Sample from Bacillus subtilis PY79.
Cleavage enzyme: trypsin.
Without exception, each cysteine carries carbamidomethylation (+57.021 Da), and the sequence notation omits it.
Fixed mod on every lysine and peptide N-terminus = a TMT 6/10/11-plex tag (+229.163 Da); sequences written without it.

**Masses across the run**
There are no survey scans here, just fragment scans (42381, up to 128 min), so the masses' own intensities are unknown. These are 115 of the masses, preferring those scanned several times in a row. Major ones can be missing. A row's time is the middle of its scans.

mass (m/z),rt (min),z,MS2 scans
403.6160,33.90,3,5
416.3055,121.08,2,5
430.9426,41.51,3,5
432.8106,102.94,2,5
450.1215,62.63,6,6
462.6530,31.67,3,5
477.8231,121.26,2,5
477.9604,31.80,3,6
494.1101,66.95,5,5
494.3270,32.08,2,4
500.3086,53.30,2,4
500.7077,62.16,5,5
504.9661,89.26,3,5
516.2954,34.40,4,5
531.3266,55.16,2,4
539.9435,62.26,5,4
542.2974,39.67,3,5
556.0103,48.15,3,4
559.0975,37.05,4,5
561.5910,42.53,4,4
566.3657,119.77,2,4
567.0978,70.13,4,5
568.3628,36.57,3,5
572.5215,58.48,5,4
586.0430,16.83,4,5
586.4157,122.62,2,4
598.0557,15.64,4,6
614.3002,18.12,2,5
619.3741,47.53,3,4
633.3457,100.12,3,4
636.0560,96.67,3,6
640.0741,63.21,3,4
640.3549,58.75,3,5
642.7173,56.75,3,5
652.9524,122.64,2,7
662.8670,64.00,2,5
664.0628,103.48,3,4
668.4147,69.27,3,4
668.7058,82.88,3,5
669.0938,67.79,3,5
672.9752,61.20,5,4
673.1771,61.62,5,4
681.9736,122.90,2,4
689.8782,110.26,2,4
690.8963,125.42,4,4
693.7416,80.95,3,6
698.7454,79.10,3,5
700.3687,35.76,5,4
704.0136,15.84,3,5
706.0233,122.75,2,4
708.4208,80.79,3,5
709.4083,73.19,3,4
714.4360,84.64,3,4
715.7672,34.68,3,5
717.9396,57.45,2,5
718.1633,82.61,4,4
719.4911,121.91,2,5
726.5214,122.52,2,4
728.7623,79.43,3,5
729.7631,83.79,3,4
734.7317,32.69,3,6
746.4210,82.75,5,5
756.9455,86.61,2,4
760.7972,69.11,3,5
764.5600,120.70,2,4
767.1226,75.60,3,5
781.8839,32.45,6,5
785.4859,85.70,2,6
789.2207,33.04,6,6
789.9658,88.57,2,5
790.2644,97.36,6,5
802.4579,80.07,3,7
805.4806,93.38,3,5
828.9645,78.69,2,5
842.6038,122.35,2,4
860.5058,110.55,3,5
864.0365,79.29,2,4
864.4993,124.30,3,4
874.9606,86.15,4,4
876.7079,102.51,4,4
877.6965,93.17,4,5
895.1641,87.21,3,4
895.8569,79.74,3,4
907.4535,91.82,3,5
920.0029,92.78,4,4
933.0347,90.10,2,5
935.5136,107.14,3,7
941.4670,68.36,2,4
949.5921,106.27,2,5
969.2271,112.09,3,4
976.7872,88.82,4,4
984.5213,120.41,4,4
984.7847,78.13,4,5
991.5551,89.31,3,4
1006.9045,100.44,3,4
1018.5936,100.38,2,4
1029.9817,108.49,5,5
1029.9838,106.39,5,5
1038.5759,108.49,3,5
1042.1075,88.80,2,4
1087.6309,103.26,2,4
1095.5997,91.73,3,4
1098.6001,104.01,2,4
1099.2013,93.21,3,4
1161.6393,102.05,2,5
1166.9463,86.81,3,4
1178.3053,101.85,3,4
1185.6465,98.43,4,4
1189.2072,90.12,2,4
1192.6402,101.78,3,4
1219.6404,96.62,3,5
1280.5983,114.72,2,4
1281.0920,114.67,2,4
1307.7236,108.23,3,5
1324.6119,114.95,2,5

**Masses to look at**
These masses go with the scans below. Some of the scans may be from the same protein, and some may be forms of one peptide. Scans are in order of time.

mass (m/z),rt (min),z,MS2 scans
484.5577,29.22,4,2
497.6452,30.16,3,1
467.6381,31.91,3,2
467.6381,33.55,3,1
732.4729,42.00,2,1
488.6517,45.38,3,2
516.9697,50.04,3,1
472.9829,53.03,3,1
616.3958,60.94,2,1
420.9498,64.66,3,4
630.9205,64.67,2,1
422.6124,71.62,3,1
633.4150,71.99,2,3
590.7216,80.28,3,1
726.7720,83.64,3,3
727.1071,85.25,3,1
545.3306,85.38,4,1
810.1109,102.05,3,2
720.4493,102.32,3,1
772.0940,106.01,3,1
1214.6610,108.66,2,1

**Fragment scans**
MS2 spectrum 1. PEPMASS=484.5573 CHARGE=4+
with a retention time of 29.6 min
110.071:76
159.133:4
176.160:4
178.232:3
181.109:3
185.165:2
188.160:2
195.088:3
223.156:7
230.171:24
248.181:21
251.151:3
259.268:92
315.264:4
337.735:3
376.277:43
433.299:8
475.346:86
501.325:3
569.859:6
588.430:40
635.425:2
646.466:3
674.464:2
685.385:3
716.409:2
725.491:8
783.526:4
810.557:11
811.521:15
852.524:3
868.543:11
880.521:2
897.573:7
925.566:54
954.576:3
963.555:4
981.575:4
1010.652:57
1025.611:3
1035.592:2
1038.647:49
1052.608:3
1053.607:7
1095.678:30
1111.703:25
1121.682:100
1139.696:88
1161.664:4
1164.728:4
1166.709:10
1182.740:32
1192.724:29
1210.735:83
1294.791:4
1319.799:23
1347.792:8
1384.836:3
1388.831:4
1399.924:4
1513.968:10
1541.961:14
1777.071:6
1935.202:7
Fragment assignments:
m/z 376.28: y1 +K
m/z 475.35: y2 +V
m/z 588.43: y3 +I
m/z 725.49: y4 +H
m/z 897.57: y6 +TA
m/z 1010.65: y7 +L
m/z 674.46: b2 +SK
m/z 337.74: b2^2
m/z 811.52: b3 +H
m/z 868.54: b4 +G
m/z 925.57: b5 +G
m/z 1038.65: b6 +L
m/z 1139.70: b7 +T
m/z 1210.74: b8 +A
m/z 1347.79: b9 +H
m/z 1121.68: b7-H2O
m/z 1192.72: b8-H2O
m/z 646.47: a2
m/z 783.53: a3
m/z 1111.70: a7
m/z 1182.74: a8
m/z 1319.80: a9
m/z 195.09: internal HG
m/z 223.16: internal HI-CO
m/z 251.15: internal HI
m/z 110.07: Imm-H
m/z 230.17: whole tag
Suggested sequence: SKHGGLTAHIVK - secure, 99%

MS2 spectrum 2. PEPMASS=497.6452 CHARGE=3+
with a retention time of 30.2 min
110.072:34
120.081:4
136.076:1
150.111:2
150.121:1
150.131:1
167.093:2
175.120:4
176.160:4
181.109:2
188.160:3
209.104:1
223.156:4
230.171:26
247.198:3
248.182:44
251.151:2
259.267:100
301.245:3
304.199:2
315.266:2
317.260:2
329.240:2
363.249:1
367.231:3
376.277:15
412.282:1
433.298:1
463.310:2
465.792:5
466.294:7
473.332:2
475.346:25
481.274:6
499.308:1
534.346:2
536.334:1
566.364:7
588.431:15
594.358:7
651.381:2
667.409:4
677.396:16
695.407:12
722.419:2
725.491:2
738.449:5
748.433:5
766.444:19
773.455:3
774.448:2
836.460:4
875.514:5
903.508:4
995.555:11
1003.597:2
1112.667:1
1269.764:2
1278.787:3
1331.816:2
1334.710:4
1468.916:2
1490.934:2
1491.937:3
Against scan 1, this peptide measures about 444.29 Da lighter. Recurring here: that scan's y1, y2, y3 and y4. Moved by the same mass: scan 1's b3 to 367.23 (b1 here), b5 to 481.27 (b3 here), b6 to 594.36 (b4 here), b7 to 695.41 (b5 here), b8 to 766.44 (b6 here).
Fragment assignments:
m/z 376.28: y1 +K
m/z 475.35: y2 +V
m/z 588.43: y3 +I
m/z 725.49: y4 +H
m/z 363.25: y4^2
m/z 534.35: y8^2
m/z 367.23: b1 +H
m/z 481.27: b3 +GG
m/z 594.36: b4 +L
m/z 695.41: b5 +T
m/z 766.44: b6 +A
m/z 903.51: b7 +H
m/z 677.40: b5-H2O
m/z 748.43: b6-H2O
m/z 566.36: a4
m/z 667.41: a5
m/z 738.45: a6
m/z 875.51: a7
m/z 1490.93: parent
m/z 110.07: Imm-H
m/z 230.17: whole tag
m/z 1491.94: parent+i
Suggested sequence: HGGLTAHIVK - secure, 99%

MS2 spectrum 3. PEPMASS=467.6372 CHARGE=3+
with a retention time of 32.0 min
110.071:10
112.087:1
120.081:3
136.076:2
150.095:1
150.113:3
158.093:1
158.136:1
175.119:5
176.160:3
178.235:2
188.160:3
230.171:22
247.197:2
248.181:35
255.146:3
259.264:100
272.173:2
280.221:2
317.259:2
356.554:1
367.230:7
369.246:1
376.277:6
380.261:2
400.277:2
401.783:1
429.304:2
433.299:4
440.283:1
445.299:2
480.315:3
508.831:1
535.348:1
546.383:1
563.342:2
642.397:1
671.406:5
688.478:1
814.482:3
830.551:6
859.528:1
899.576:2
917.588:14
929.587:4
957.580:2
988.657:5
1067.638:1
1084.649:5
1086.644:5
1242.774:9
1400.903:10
Fragment assignments:
m/z 175.12: y1 +R
m/z 272.17: y2 +P
m/z 642.40: y6
m/z 814.48: y8 +TA
m/z 688.48: b2 +KT
m/z 380.26: b3^2 +A
m/z 830.55: b4 +A
m/z 917.59: b5 +S
m/z 508.83: b6^2 +V
m/z 158.09: y1-NH3
m/z 255.15: y2-NH3
m/z 899.58: b5-H2O
m/z 1400.90: parent
m/z 112.09: Imm-R-NH3
m/z 230.17: whole tag
Suggested sequence: KTAASVIPR - probable, 90%

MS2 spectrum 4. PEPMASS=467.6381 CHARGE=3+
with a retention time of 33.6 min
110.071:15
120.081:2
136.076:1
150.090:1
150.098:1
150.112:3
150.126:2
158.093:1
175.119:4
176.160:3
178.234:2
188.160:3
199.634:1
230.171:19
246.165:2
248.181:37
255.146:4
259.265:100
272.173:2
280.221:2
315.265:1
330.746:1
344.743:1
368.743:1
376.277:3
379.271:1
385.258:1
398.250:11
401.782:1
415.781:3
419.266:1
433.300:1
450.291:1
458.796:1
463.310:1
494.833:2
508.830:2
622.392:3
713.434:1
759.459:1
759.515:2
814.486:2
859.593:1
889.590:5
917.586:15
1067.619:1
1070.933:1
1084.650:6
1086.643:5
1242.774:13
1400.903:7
The same precursor as scan 3, but 2 min later. Shared peaks include that scan's b5, b6^2, y1, y2 and y8.
Fragment assignments:
m/z 175.12: y1 +R
m/z 272.17: y2 +P
m/z 385.26: y3 +I
m/z 713.43: y7
m/z 814.49: y8 +T
m/z 344.74: b2^2 +KT
m/z 759.52: b3 +A
m/z 415.78: b4^2 +A
m/z 917.59: b5 +S
m/z 508.83: b6^2 +V
m/z 158.09: y1-NH3
m/z 255.15: y2-NH3
m/z 450.29: b5-H2O^2
m/z 889.59: a5
m/z 1400.90: parent
m/z 230.17: whole tag
Suggested sequence: KTAASVIPR - probable, 90%

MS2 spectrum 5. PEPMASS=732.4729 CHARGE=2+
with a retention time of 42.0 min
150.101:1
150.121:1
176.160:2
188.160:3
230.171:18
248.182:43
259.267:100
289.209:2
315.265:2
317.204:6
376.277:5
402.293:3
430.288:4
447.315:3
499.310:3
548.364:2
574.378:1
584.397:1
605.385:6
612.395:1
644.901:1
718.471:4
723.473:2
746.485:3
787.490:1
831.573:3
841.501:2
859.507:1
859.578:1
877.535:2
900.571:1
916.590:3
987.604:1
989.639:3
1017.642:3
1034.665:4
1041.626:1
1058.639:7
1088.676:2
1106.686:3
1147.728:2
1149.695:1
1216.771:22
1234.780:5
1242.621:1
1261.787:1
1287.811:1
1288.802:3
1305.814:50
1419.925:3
Fragment assignments:
m/z 376.28: y1 +K
m/z 447.32: y2 +A
m/z 548.36: y3 +T
m/z 916.59: b4
m/z 1017.64: b5 +T
m/z 1088.68: b6 +A
m/z 430.29: y2-NH3
m/z 859.51: y6-H2O
m/z 989.64: a5
m/z 723.47: parent-H2O^2
m/z 230.17: whole tag
Suggested sequence: KESLTAK - probable, 90%

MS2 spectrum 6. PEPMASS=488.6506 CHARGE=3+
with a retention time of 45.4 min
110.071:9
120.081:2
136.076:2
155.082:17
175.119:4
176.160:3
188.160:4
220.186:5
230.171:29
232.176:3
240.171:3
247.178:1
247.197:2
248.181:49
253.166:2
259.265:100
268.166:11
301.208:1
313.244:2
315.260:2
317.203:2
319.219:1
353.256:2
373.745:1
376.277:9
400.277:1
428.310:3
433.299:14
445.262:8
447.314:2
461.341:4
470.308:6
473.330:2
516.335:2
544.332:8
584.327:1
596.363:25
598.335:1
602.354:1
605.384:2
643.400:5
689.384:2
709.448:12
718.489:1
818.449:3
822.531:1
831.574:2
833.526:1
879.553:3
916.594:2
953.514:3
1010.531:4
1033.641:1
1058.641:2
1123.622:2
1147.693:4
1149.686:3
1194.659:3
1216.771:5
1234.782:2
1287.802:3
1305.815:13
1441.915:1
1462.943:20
Same neutral mass as scan 5, at another charge, but 3 min later. Recurring here: scan 5's b4, y1 and y2.
Fragment assignments:
m/z 376.28: y1 +K
m/z 447.31: y2 +A
m/z 916.59: b4
m/z 230.17: whole tag
Suggested sequence: KESLTAK - favoured, 65% or another sequence or form - outside chance, 35%

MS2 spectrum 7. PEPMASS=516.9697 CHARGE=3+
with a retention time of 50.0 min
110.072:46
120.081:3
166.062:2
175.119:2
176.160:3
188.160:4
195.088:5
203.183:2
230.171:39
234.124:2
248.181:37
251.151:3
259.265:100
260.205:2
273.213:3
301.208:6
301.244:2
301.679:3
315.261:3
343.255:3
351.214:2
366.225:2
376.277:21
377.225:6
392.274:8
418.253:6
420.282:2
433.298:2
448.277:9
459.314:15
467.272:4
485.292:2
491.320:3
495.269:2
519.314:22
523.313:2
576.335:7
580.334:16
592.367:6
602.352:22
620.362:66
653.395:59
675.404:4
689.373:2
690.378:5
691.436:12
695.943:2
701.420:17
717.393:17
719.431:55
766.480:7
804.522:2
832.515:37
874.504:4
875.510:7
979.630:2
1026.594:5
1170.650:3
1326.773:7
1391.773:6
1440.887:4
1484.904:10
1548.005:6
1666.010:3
Fragment assignments:
m/z 376.28: y1 +K
m/z 523.31: y2 +M(+15.99)
m/z 580.33: y3 +G
m/z 717.39: y4 +H
m/z 301.21: b1 +A
m/z 448.28: b2 +F
m/z 519.31: b3 +A
m/z 620.36: b4 +T
m/z 719.43: b5 +V
m/z 832.52: b6 +L
m/z 485.29: b7^2 +H
m/z 1026.59: b8 +G
m/z 459.31: y2-CH4SO
m/z 653.40: y4-CH4SO
m/z 766.48: y5-CH4SO
m/z 602.35: b4-H2O
m/z 701.42: b5-H2O
m/z 273.21: a1
m/z 420.28: a2
m/z 491.32: a3
m/z 592.37: a4
m/z 691.44: a5
m/z 804.52: a6
m/z 195.09: internal HG
m/z 251.15: internal LH
m/z 110.07: Imm-H
m/z 120.08: Imm-F
m/z 230.17: whole tag
Suggested sequence: AFATVLHGM(+15.99)K - secure, 99%

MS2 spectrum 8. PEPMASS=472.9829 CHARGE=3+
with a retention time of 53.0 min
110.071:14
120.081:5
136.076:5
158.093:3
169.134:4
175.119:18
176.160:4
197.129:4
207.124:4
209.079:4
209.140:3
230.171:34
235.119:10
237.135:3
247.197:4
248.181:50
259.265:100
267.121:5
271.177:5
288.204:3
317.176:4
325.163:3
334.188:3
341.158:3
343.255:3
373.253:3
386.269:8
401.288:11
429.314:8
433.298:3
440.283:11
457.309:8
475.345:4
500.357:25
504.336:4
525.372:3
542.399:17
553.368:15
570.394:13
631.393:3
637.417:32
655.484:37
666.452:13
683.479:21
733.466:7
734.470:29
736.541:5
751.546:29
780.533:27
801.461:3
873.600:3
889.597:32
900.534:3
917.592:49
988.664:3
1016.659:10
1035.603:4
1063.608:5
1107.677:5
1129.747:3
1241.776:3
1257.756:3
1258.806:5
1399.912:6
Fragment assignments:
m/z 175.12: y1 +R
m/z 288.20: y2 +L
m/z 401.29: y3 +L
m/z 500.36: y4 +V
m/z 637.42: y5 +H
m/z 734.47: y6 +P
m/z 386.27: b1 +R
m/z 457.31: b2 +A
m/z 570.39: b3 +L
m/z 683.48: b4 +L
m/z 780.53: b5 +P
m/z 917.59: b6 +H
m/z 1016.66: b7 +V
m/z 1129.75: b8 +L
m/z 158.09: y1-NH3
m/z 271.18: y2-NH3
m/z 440.28: b2-NH3
m/z 553.37: b3-NH3
m/z 666.45: b4-NH3
m/z 429.31: a2
m/z 542.40: a3
m/z 655.48: a4
m/z 889.60: a6
m/z 988.66: a7
m/z 207.12: internal PH-CO
m/z 209.14: internal HV-CO
m/z 235.12: internal PH
m/z 237.14: internal HV
m/z 334.19: internal PHV
m/z 110.07: Imm-H
m/z 230.17: whole tag
Suggested sequence: RALLPHVLLR - secure, 99%

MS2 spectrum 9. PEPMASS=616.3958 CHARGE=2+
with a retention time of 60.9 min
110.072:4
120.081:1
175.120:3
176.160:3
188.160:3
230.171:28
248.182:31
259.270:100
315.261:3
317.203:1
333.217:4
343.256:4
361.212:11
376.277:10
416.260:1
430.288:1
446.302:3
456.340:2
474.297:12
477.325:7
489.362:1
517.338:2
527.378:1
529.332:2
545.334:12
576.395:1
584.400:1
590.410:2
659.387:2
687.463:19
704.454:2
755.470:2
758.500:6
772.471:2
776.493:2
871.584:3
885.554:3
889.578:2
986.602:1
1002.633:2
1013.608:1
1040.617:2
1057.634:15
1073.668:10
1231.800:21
Fragment assignments:
m/z 376.28: y1 +K
m/z 477.33: y2 +T
m/z 590.41: y3 +L
m/z 687.46: y4 +P
m/z 758.50: y5 +A
m/z 871.58: y6 +L
m/z 361.21: b1 +M
m/z 474.30: b2 +L
m/z 545.33: b3 +A
m/z 755.47: b5 +PL
m/z 333.22: a1
m/z 446.30: a2
m/z 517.34: a3
m/z 230.17: whole tag
Suggested sequence: MLAPLTK - secure, 99%
Further peaks fit a co-eluting peptide: LLAGASLK (2+, m/z 615.91): b2 456.34, y2 489.36, b3 527.38, y3 576.40, b4 584.40, y5 704.45

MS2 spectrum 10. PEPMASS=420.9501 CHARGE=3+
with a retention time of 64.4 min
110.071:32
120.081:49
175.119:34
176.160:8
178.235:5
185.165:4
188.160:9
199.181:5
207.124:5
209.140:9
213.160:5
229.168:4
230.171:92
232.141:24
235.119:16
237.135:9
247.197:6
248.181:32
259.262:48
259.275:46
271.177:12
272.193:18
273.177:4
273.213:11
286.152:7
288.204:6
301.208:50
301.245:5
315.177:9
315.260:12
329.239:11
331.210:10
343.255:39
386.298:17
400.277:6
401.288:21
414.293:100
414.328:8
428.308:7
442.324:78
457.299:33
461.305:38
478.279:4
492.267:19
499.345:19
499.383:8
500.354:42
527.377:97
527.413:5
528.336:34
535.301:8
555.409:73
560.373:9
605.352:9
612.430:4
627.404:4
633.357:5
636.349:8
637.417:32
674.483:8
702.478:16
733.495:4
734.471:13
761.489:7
Against scan 8, the neutral mass is about 156.10 Da lighter. Shared peaks include that scan's y1, y2, y3, y4, y5 and y6. Shifted by that mass: scan 8's b2 to 301.21 (b1 here), b3 to 414.29 (b2 here), b4 to 527.38 (b3 here), b6 to 761.49 (b5 here).
Fragment assignments:
m/z 175.12: y1 +R
m/z 288.20: y2 +L
m/z 401.29: y3 +L
m/z 500.35: y4 +V
m/z 637.42: y5 +H
m/z 734.47: y6 +P
m/z 301.21: b1 +A
m/z 414.29: b2 +L
m/z 527.38: b3 +L
m/z 761.49: b5 +PH
m/z 271.18: y2-NH3
m/z 273.21: a1
m/z 386.30: a2
m/z 499.38: a3
m/z 733.50: a5
m/z 110.07: Imm-H
m/z 230.17: whole tag
Suggested sequence: ALLPHVLLR - secure, 99%

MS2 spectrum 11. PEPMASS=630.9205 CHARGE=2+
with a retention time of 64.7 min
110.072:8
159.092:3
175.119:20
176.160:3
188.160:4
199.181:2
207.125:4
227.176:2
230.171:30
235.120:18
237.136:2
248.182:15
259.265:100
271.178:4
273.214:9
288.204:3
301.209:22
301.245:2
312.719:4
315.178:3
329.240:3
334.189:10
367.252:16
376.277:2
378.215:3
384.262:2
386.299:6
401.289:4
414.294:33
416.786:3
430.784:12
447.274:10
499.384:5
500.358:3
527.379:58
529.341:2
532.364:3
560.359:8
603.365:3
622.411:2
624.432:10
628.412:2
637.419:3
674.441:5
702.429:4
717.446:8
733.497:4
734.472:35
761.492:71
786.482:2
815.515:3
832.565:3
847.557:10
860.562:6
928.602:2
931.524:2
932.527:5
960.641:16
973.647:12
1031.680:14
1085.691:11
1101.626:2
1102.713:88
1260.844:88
Same neutral mass as scan 10, in a different charge state and at about the same time. Recurring here: scan 10's b3, b5, y1, y2, y3, y4, y5 and y6.
Fragment assignments:
m/z 175.12: y1 +R
m/z 288.20: y2 +L
m/z 401.29: y3 +L
m/z 500.36: y4 +V
m/z 637.42: y5 +H
m/z 734.47: y6 +P
m/z 847.56: y7 +L
m/z 960.64: y8 +L
m/z 301.21: b1 +A
m/z 414.29: b2 +L
m/z 527.38: b3 +L
m/z 624.43: b4 +P
m/z 761.49: b5 +H
m/z 860.56: b6 +V
m/z 430.78: b6^2
m/z 973.65: b7 +L
m/z 271.18: y2-NH3
m/z 384.26: y3-NH3
m/z 717.45: y6-NH3
m/z 273.21: a1
m/z 386.30: a2
m/z 499.38: a3
m/z 733.50: a5
m/z 832.57: a6
m/z 622.41: parent-NH3^2
m/z 1260.84: parent
m/z 199.18: internal LL-CO
m/z 207.13: internal PH-CO
m/z 227.18: internal LL
m/z 235.12: internal PH
m/z 237.14: internal HV
m/z 334.19: internal PHV
m/z 447.27: internal LPHV
m/z 560.36: internal PHVLL
m/z 110.07: Imm-H
m/z 230.17: whole tag
Suggested sequence: ALLPHVLLR - secure, 99%

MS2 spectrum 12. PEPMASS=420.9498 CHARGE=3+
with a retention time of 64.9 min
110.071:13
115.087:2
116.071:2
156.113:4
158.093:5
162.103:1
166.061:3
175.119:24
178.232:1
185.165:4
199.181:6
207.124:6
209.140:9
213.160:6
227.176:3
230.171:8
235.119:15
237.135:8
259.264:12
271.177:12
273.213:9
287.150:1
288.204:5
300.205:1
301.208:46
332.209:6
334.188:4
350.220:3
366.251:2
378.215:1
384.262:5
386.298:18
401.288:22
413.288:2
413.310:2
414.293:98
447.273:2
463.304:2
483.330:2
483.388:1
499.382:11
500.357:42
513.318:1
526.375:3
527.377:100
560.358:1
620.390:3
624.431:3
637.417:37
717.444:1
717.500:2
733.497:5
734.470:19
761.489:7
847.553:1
The same precursor as scan 10. Shared peaks include that scan's b3, b5, y1, y2, y3, y4, y5 and y6.
Fragment assignments:
m/z 175.12: y1 +R
m/z 288.20: y2 +L
m/z 401.29: y3 +L
m/z 500.36: y4 +V
m/z 637.42: y5 +H
m/z 734.47: y6 +P
m/z 847.55: y7 +L
m/z 301.21: b1 +A
m/z 414.29: b2 +L
m/z 527.38: b3 +L
m/z 624.43: b4 +P
m/z 761.49: b5 +H
m/z 158.09: y1-NH3
m/z 271.18: y2-NH3
m/z 384.26: y3-NH3
m/z 483.33: y4-NH3
m/z 620.39: y5-NH3
m/z 717.44: y6-NH3
m/z 273.21: a1
m/z 386.30: a2
m/z 499.38: a3
m/z 733.50: a5
m/z 185.17: internal VL-CO
m/z 199.18: internal LL-CO
m/z 207.12: internal PH-CO
m/z 209.14: internal HV-CO
m/z 213.16: internal VL
m/z 227.18: internal LL
m/z 235.12: internal PH
m/z 237.14: internal HV
m/z 334.19: internal PHV
m/z 350.22: internal HVL
m/z 447.27: internal LPHV
m/z 463.30: internal HVLL
m/z 560.36: internal PHVLL
m/z 110.07: Imm-H
m/z 230.17: whole tag
Suggested sequence: ALLPHVLLR - secure, 99%

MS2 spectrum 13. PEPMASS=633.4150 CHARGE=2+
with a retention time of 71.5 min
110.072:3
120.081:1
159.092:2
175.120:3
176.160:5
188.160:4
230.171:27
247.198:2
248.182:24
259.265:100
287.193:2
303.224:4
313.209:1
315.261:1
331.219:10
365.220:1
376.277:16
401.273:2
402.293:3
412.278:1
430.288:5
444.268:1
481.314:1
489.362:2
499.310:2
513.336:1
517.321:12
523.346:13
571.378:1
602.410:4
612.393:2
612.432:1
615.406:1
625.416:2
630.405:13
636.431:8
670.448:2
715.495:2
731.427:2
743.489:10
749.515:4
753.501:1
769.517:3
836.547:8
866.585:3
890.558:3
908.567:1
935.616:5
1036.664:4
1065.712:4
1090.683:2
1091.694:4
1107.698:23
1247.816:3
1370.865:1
Fragment assignments:
m/z 376.28: y1 +K
m/z 523.35: y2 +F
m/z 636.43: y3 +I
m/z 749.52: y4 +L
m/z 836.55: y5 +S
m/z 935.62: y6 +V
m/z 331.22: b1 +T
m/z 430.29: b2 +V
m/z 517.32: b3 +S
m/z 630.41: b4 +L
m/z 743.49: b5 +I
m/z 890.56: b6 +F
m/z 412.28: b2-H2O
m/z 499.31: b3-H2O
m/z 612.39: b4-H2O
m/z 303.22: a1
m/z 402.29: a2
m/z 602.41: a4
m/z 715.50: a5
m/z 120.08: Imm-F
m/z 230.17: whole tag
Suggested sequence: TVSLIFK - secure, 99%

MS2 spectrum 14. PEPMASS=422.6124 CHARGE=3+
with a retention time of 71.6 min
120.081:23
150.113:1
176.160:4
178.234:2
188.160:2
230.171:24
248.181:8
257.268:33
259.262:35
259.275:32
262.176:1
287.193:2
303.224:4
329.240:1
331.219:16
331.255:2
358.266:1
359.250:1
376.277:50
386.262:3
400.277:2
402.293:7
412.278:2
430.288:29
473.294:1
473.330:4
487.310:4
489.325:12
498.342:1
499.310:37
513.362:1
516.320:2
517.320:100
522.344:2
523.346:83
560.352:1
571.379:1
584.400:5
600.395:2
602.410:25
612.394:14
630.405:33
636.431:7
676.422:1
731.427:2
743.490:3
The same neutral mass as scan 13, in a different charge state and at about the same time. Recurring here: that scan's b1, b2, b3, b4, b5, y1, y2 and y3.
Fragment assignments:
m/z 376.28: y1 +K
m/z 523.35: y2 +F
m/z 262.18: y2^2
m/z 636.43: y3 +I
m/z 331.22: b1 +T
m/z 430.29: b2 +V
m/z 517.32: b3 +S
m/z 630.41: b4 +L
m/z 743.49: b5 +I
m/z 358.27: y1-H2O
m/z 359.25: y1-NH3
m/z 412.28: b2-H2O
m/z 499.31: b3-H2O
m/z 612.39: b4-H2O
m/z 303.22: a1
m/z 402.29: a2
m/z 489.33: a3
m/z 602.41: a4
m/z 120.08: Imm-F
m/z 230.17: whole tag
Suggested sequence: TVSLIFK - secure, 99%

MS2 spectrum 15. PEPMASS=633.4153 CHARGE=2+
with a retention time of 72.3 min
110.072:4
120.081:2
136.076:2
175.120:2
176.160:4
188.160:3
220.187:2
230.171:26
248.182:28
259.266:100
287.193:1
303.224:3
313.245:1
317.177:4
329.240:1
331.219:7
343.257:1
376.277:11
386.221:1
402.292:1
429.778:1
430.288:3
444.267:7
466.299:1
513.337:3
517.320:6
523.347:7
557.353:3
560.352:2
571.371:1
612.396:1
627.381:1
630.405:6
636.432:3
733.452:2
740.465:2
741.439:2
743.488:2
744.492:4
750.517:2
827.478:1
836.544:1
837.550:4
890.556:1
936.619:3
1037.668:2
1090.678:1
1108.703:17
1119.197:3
The same precursor as scan 13. Recurring here: scan 13's b3, b4, b5, b6, y1, y2, y3 and y5.
Fragment assignments:
m/z 376.28: y1 +K
m/z 523.35: y2 +F
m/z 636.43: y3 +I
m/z 836.54: y5 +SL
m/z 331.22: b1 +T
m/z 430.29: b2 +V
m/z 517.32: b3 +S
m/z 630.41: b4 +L
m/z 743.49: b5 +I
m/z 890.56: b6 +F
m/z 612.40: b4-H2O
m/z 303.22: a1
m/z 402.29: a2
m/z 120.08: Imm-F
m/z 230.17: whole tag
Suggested sequence: TVSLIFK - secure, 99%

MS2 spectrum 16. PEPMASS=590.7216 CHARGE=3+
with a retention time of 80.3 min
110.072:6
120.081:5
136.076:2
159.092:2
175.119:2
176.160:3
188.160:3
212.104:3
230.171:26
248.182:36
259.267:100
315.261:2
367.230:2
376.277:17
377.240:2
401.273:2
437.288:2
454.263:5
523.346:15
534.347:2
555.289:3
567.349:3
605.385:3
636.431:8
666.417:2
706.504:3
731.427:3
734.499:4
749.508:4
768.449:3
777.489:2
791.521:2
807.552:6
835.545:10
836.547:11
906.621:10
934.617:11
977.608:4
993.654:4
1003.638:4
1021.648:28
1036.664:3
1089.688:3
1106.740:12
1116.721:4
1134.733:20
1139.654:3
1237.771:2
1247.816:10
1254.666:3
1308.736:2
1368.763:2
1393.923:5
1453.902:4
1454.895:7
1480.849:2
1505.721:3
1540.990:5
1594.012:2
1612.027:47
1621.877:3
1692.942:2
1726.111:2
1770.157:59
Compared with scan 15, this peptide measures about 504.33 Da heavier. Shared peaks include scan 15's y1, y2, y3 and y5. Moved by the same mass: that scan's b1 to 835.55 (b3 here), b2 to 934.62 (b4 here), b3 to 1021.65 (b5 here), b4 to 1134.73 (b6 here), b5 to 1247.82 (b7 here).
Fragment assignments:
m/z 376.28: y1 +K
m/z 523.35: y2 +F
m/z 636.43: y3 +I
m/z 749.51: y4 +L
m/z 836.55: y5 +S
m/z 1036.66: y7 +TV
m/z 1393.92: y8 +K
m/z 377.24: b1 +F
m/z 734.50: b2 +K
m/z 835.55: b3 +T
m/z 934.62: b4 +V
m/z 1021.65: b5 +S
m/z 1134.73: b6 +L
m/z 1247.82: b7 +I
m/z 1003.64: b5-H2O
m/z 1116.72: b6-H2O
m/z 706.50: a2
m/z 807.55: a3
m/z 906.62: a4
m/z 993.65: a5
m/z 1106.74: a6
m/z 1770.16: parent
m/z 120.08: Imm-F
m/z 230.17: whole tag
Suggested sequence: FKTVSLIFK - secure, 99%

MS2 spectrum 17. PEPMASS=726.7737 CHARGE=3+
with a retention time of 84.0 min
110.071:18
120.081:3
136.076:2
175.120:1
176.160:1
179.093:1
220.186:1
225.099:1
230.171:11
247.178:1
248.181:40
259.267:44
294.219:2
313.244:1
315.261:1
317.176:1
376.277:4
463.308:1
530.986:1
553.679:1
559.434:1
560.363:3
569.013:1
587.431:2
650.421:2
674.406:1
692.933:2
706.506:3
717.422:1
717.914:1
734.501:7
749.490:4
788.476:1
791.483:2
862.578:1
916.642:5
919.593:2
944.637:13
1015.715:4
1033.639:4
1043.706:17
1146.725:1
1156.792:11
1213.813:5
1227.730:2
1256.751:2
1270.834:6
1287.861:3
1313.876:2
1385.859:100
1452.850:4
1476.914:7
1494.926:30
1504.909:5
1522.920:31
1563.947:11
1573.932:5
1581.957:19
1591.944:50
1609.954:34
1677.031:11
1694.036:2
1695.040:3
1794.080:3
Fragment assignments:
m/z 376.28: y1 +K
m/z 463.31: y2 +S
m/z 560.36: y3 +P
m/z 674.41: y4 +N
m/z 650.42: b4
m/z 749.49: b5 +V
m/z 862.58: b6 +L
m/z 919.59: b7 +G
m/z 1033.64: b8 +N
m/z 1146.73: b9 +L
m/z 1504.91: b13
m/z 1794.08: y16-H2O
m/z 1476.91: a13
m/z 110.07: Imm-H
m/z 230.17: whole tag
Suggested sequence: HLGLVLGNLASSLNPSK - probable, 90%

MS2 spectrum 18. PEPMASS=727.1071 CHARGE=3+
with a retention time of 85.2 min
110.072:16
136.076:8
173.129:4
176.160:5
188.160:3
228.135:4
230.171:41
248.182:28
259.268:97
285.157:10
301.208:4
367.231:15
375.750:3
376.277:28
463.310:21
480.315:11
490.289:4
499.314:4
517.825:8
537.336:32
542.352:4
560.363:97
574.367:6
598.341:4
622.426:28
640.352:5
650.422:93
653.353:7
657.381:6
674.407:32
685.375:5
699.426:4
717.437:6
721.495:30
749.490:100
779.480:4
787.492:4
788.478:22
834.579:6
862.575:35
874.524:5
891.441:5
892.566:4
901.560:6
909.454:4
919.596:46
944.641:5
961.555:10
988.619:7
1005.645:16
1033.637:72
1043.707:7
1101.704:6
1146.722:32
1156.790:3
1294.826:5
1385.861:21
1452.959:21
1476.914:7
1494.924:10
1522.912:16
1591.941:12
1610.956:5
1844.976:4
Fragment assignments:
m/z 376.28: y1 +K
m/z 463.31: y2 +S
m/z 560.36: y3 +P
m/z 674.41: y4 +N
m/z 787.49: y5 +L
m/z 874.52: y6 +S
m/z 961.56: y7 +S
m/z 367.23: b1 +H
m/z 480.32: b2 +L
m/z 537.34: b3 +G
m/z 650.42: b4 +L
m/z 749.49: b5 +V
m/z 862.58: b6 +L
m/z 919.60: b7 +G
m/z 1033.64: b8 +N
m/z 1146.72: b9 +L
m/z 542.35: y3-H2O
m/z 657.38: y4-NH3
m/z 622.43: a4
m/z 721.50: a5
m/z 834.58: a6
m/z 1005.65: a8
m/z 228.14: internal NL
m/z 285.16: internal LGN
m/z 110.07: Imm-H
m/z 230.17: whole tag
Suggested sequence: HLGLVLGNLASSLNPSK as its M+1 isotope - secure, 99%

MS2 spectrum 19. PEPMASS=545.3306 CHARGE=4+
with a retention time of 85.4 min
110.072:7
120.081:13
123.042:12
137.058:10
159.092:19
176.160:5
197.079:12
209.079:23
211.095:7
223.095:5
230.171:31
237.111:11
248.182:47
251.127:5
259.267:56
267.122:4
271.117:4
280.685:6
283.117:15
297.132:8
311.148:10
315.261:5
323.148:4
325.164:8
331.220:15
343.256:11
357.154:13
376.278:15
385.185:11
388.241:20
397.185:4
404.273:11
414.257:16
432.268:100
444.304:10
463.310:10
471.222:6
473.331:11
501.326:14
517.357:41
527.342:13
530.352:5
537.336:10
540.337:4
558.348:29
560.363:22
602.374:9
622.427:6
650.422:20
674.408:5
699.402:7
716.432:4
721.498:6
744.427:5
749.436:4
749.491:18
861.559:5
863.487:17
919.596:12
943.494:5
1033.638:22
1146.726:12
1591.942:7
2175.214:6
Same neutral mass as scan 17, in a different charge state. Recurring here: that scan's b5, b7, b8, b9, y1, y2, y3 and y4.
Fragment assignments:
m/z 376.28: y1 +K
m/z 463.31: y2 +S
m/z 560.36: y3 +P
m/z 280.69: y3^2
m/z 674.41: y4 +N
m/z 537.34: b3 +HLG
m/z 650.42: b4 +L
m/z 749.49: b5 +V
m/z 919.60: b7 +LG
m/z 1033.64: b8 +N
m/z 1146.73: b9 +L
m/z 622.43: a4
m/z 721.50: a5
m/z 110.07: Imm-H
m/z 230.17: whole tag
Suggested sequence: HLGLVLGNLASSLNPSK - secure, 98%

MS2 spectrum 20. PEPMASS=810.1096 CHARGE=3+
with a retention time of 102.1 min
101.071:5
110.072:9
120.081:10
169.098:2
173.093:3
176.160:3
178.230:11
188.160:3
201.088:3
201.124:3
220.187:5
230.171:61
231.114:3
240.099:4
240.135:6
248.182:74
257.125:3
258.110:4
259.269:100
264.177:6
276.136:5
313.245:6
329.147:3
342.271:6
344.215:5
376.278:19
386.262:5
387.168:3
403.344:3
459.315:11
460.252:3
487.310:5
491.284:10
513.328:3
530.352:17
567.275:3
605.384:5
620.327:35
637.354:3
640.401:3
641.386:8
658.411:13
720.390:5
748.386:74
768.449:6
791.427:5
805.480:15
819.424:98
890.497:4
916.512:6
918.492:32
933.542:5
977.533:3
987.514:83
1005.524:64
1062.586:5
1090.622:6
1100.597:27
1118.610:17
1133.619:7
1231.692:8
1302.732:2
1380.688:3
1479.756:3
Fragment assignments:
m/z 376.28: y1 +K
m/z 344.22: b1 +N
m/z 491.28: b2 +F
m/z 620.33: b3 +E
m/z 748.39: b4 +Q
m/z 819.42: b5 +A
m/z 918.49: b6 +V
m/z 1005.52: b7 +S
m/z 1118.61: b8 +I
m/z 1231.69: b9 +I
m/z 1302.73: b10 +A
m/z 459.32: y2-CH4SO
m/z 530.35: y3-CH4SO
m/z 658.41: y4-CH4SO
m/z 805.48: y5-CH4SO
m/z 933.54: y6-CH4SO
m/z 1062.59: y7-CH4SO
m/z 1133.62: y8-CH4SO
m/z 987.51: b7-H2O
m/z 1100.60: b8-H2O
m/z 720.39: a4
m/z 791.43: a5
m/z 890.50: a6
m/z 977.53: a7
m/z 1090.62: a8
m/z 173.09: internal AE-CO
m/z 201.09: internal AE
m/z 201.12: internal SI
m/z 240.10: internal EQ-H2O
m/z 258.11: internal EQ
m/z 276.14: internal QF
m/z 329.15: internal EQA
m/z 101.07: Imm-Q
m/z 120.08: Imm-F
m/z 230.17: whole tag
Suggested sequence: NFEQAVSIIAEQFQAM(+15.99)K - probable, 90%

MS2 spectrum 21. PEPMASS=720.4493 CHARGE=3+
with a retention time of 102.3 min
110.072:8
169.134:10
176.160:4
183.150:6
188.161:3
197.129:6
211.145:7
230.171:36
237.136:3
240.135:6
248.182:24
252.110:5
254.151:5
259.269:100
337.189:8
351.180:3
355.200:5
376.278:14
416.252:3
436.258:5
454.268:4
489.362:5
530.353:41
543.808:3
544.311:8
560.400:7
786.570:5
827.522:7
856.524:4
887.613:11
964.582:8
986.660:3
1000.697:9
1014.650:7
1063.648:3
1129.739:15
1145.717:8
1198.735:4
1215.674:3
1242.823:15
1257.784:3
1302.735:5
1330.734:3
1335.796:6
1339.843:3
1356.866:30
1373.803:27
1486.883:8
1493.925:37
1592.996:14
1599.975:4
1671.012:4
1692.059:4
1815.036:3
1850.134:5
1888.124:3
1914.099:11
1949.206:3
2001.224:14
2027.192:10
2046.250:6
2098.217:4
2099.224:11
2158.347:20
Fragment assignments:
m/z 376.28: y1 +K
m/z 489.36: y2 +L
m/z 560.40: y3 +A
m/z 786.57: y5 +LI
m/z 1145.72: y8 +PFD
m/z 416.25: b1 +W
m/z 544.31: b2 +Q
m/z 1014.65: b4 +IK
m/z 1373.80: b7 +PFD
m/z 1486.88: b8 +L
m/z 1599.98: b9 +I
m/z 1671.01: b10 +A
m/z 986.66: a4
m/z 230.17: whole tag
Suggested sequence: WQIKPFDLIALK - probable, 85% or another sequence or form - outside chance, 15%

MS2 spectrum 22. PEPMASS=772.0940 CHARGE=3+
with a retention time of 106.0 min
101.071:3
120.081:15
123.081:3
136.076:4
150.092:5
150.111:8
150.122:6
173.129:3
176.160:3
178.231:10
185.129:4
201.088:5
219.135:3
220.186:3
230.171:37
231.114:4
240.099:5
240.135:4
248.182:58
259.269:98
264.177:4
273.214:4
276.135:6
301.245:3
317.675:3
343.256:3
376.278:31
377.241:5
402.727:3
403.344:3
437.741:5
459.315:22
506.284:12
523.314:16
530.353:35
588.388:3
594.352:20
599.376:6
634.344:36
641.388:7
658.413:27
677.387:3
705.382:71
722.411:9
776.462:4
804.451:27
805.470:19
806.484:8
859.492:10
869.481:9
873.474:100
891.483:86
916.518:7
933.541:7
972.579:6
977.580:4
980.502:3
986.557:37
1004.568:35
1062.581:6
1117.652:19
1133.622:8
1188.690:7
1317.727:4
Against scan 20, this peptide measures about 114.05 Da lighter. Shared peaks include that scan's y1. Moved by the same mass: that scan's b2 to 377.24 (b1 here), b3 to 506.28 (b2 here), b4 to 634.34 (b3 here), b5 to 705.38 (b4 here), b6 to 804.45 (b5 here).
Fragment assignments:
m/z 376.28: y1 +K
m/z 523.31: y2 +M(+15.99)
m/z 594.35: y3 +A
m/z 722.41: y4 +Q
m/z 869.48: y5 +F
m/z 377.24: b1 +F
m/z 506.28: b2 +E
m/z 634.34: b3 +Q
m/z 705.38: b4 +A
m/z 804.45: b5 +V
m/z 891.48: b6 +S
m/z 1004.57: b7 +I
m/z 1117.65: b8 +I
m/z 1188.69: b9 +A
m/z 1317.73: b10 +E
m/z 459.32: y2-CH4SO
m/z 530.35: y3-CH4SO
m/z 658.41: y4-CH4SO
m/z 933.54: y6-CH4SO
m/z 1062.58: y7-CH4SO
m/z 1133.62: y8-CH4SO
m/z 873.47: b6-H2O
m/z 986.56: b7-H2O
m/z 677.39: a4
m/z 185.13: internal IA
m/z 201.09: internal AE
m/z 276.14: internal QF
m/z 101.07: Imm-Q
m/z 120.08: Imm-F
m/z 230.17: whole tag
Suggested sequence: FEQAVSIIAEQFQAM(+15.99)K - secure, 99%

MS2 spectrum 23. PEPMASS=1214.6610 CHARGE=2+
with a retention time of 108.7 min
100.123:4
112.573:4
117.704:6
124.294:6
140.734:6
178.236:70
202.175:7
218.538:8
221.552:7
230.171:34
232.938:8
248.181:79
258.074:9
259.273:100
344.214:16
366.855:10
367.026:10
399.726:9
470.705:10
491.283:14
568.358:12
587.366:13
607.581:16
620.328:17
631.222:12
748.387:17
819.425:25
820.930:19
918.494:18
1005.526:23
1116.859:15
The same neutral mass as scan 20, in a different charge state, but 7 min later. Shared peaks include that scan's b1, b2, b3, b4, b5, b6 and b7.
Fragment assignments:
m/z 344.21: b1 +N
m/z 491.28: b2 +F
m/z 620.33: b3 +E
m/z 748.39: b4 +Q
m/z 819.43: b5 +A
m/z 918.49: b6 +V
m/z 1005.53: b7 +S
m/z 230.17: whole tag
Suggested sequence: NFEQAVSIIAEQFQAM(+15.99)K - probable, 90%

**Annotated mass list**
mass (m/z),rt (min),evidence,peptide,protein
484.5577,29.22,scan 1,SKHGGLTAHIVK,ymfF
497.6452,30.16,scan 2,HGGLTAHIVK,ymfF
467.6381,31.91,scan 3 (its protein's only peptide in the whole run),KTAASVIPR,yutC (rests on one peptide)
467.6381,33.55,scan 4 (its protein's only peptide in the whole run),KTAASVIPR,yutC (rests on one peptide)
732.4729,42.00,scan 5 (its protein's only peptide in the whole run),KESLTAK,mobV (rests on one peptide)
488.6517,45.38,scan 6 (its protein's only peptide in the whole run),KESLTAK (uncertain),"mobV, if the peptide is right (rests on one peptide)"
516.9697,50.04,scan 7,AFATVLHGM(+15.99)K,malL
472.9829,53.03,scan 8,RALLPHVLLR,ymfF
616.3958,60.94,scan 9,MLAPLTK,ymfF
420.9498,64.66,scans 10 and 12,ALLPHVLLR,ymfF
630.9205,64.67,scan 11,ALLPHVLLR,ymfF
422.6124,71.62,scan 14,TVSLIFK,ymfF
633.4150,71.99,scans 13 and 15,TVSLIFK,ymfF
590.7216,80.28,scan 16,FKTVSLIFK,ymfF
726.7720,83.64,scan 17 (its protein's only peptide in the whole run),HLGLVLGNLASSLNPSK,glcK (rests on one peptide)
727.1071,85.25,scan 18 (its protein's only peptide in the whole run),HLGLVLGNLASSLNPSK as its M+1 isotope,glcK (rests on one peptide)
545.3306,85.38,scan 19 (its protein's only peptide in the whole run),HLGLVLGNLASSLNPSK,glcK (rests on one peptide)
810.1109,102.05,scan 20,NFEQAVSIIAEQFQAM(+15.99)K,ymfF
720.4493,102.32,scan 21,WQIKPFDLIALK,malL
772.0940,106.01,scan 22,FEQAVSIIAEQFQAM(+15.99)K,ymfF
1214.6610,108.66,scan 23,NFEQAVSIIAEQFQAM(+15.99)K,ymfF

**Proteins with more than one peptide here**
- Scans 1, 2, 8, 9, 10, 11, 12, 13, 14, 15, 16, 20, 22 and 23: 9 peptides of Probable inactive metalloprotease YmfF (ymfF, O31764). These scans cover residues 9-20, 24-39, 45-54 and 327-343 of its 426 residues.
- Scans 7 and 21: 2 peptides of Oligo-1,6-glucosidase 1 (malL, O06994). These scans cover residues 297-308 and 353-362 of its 561 residues.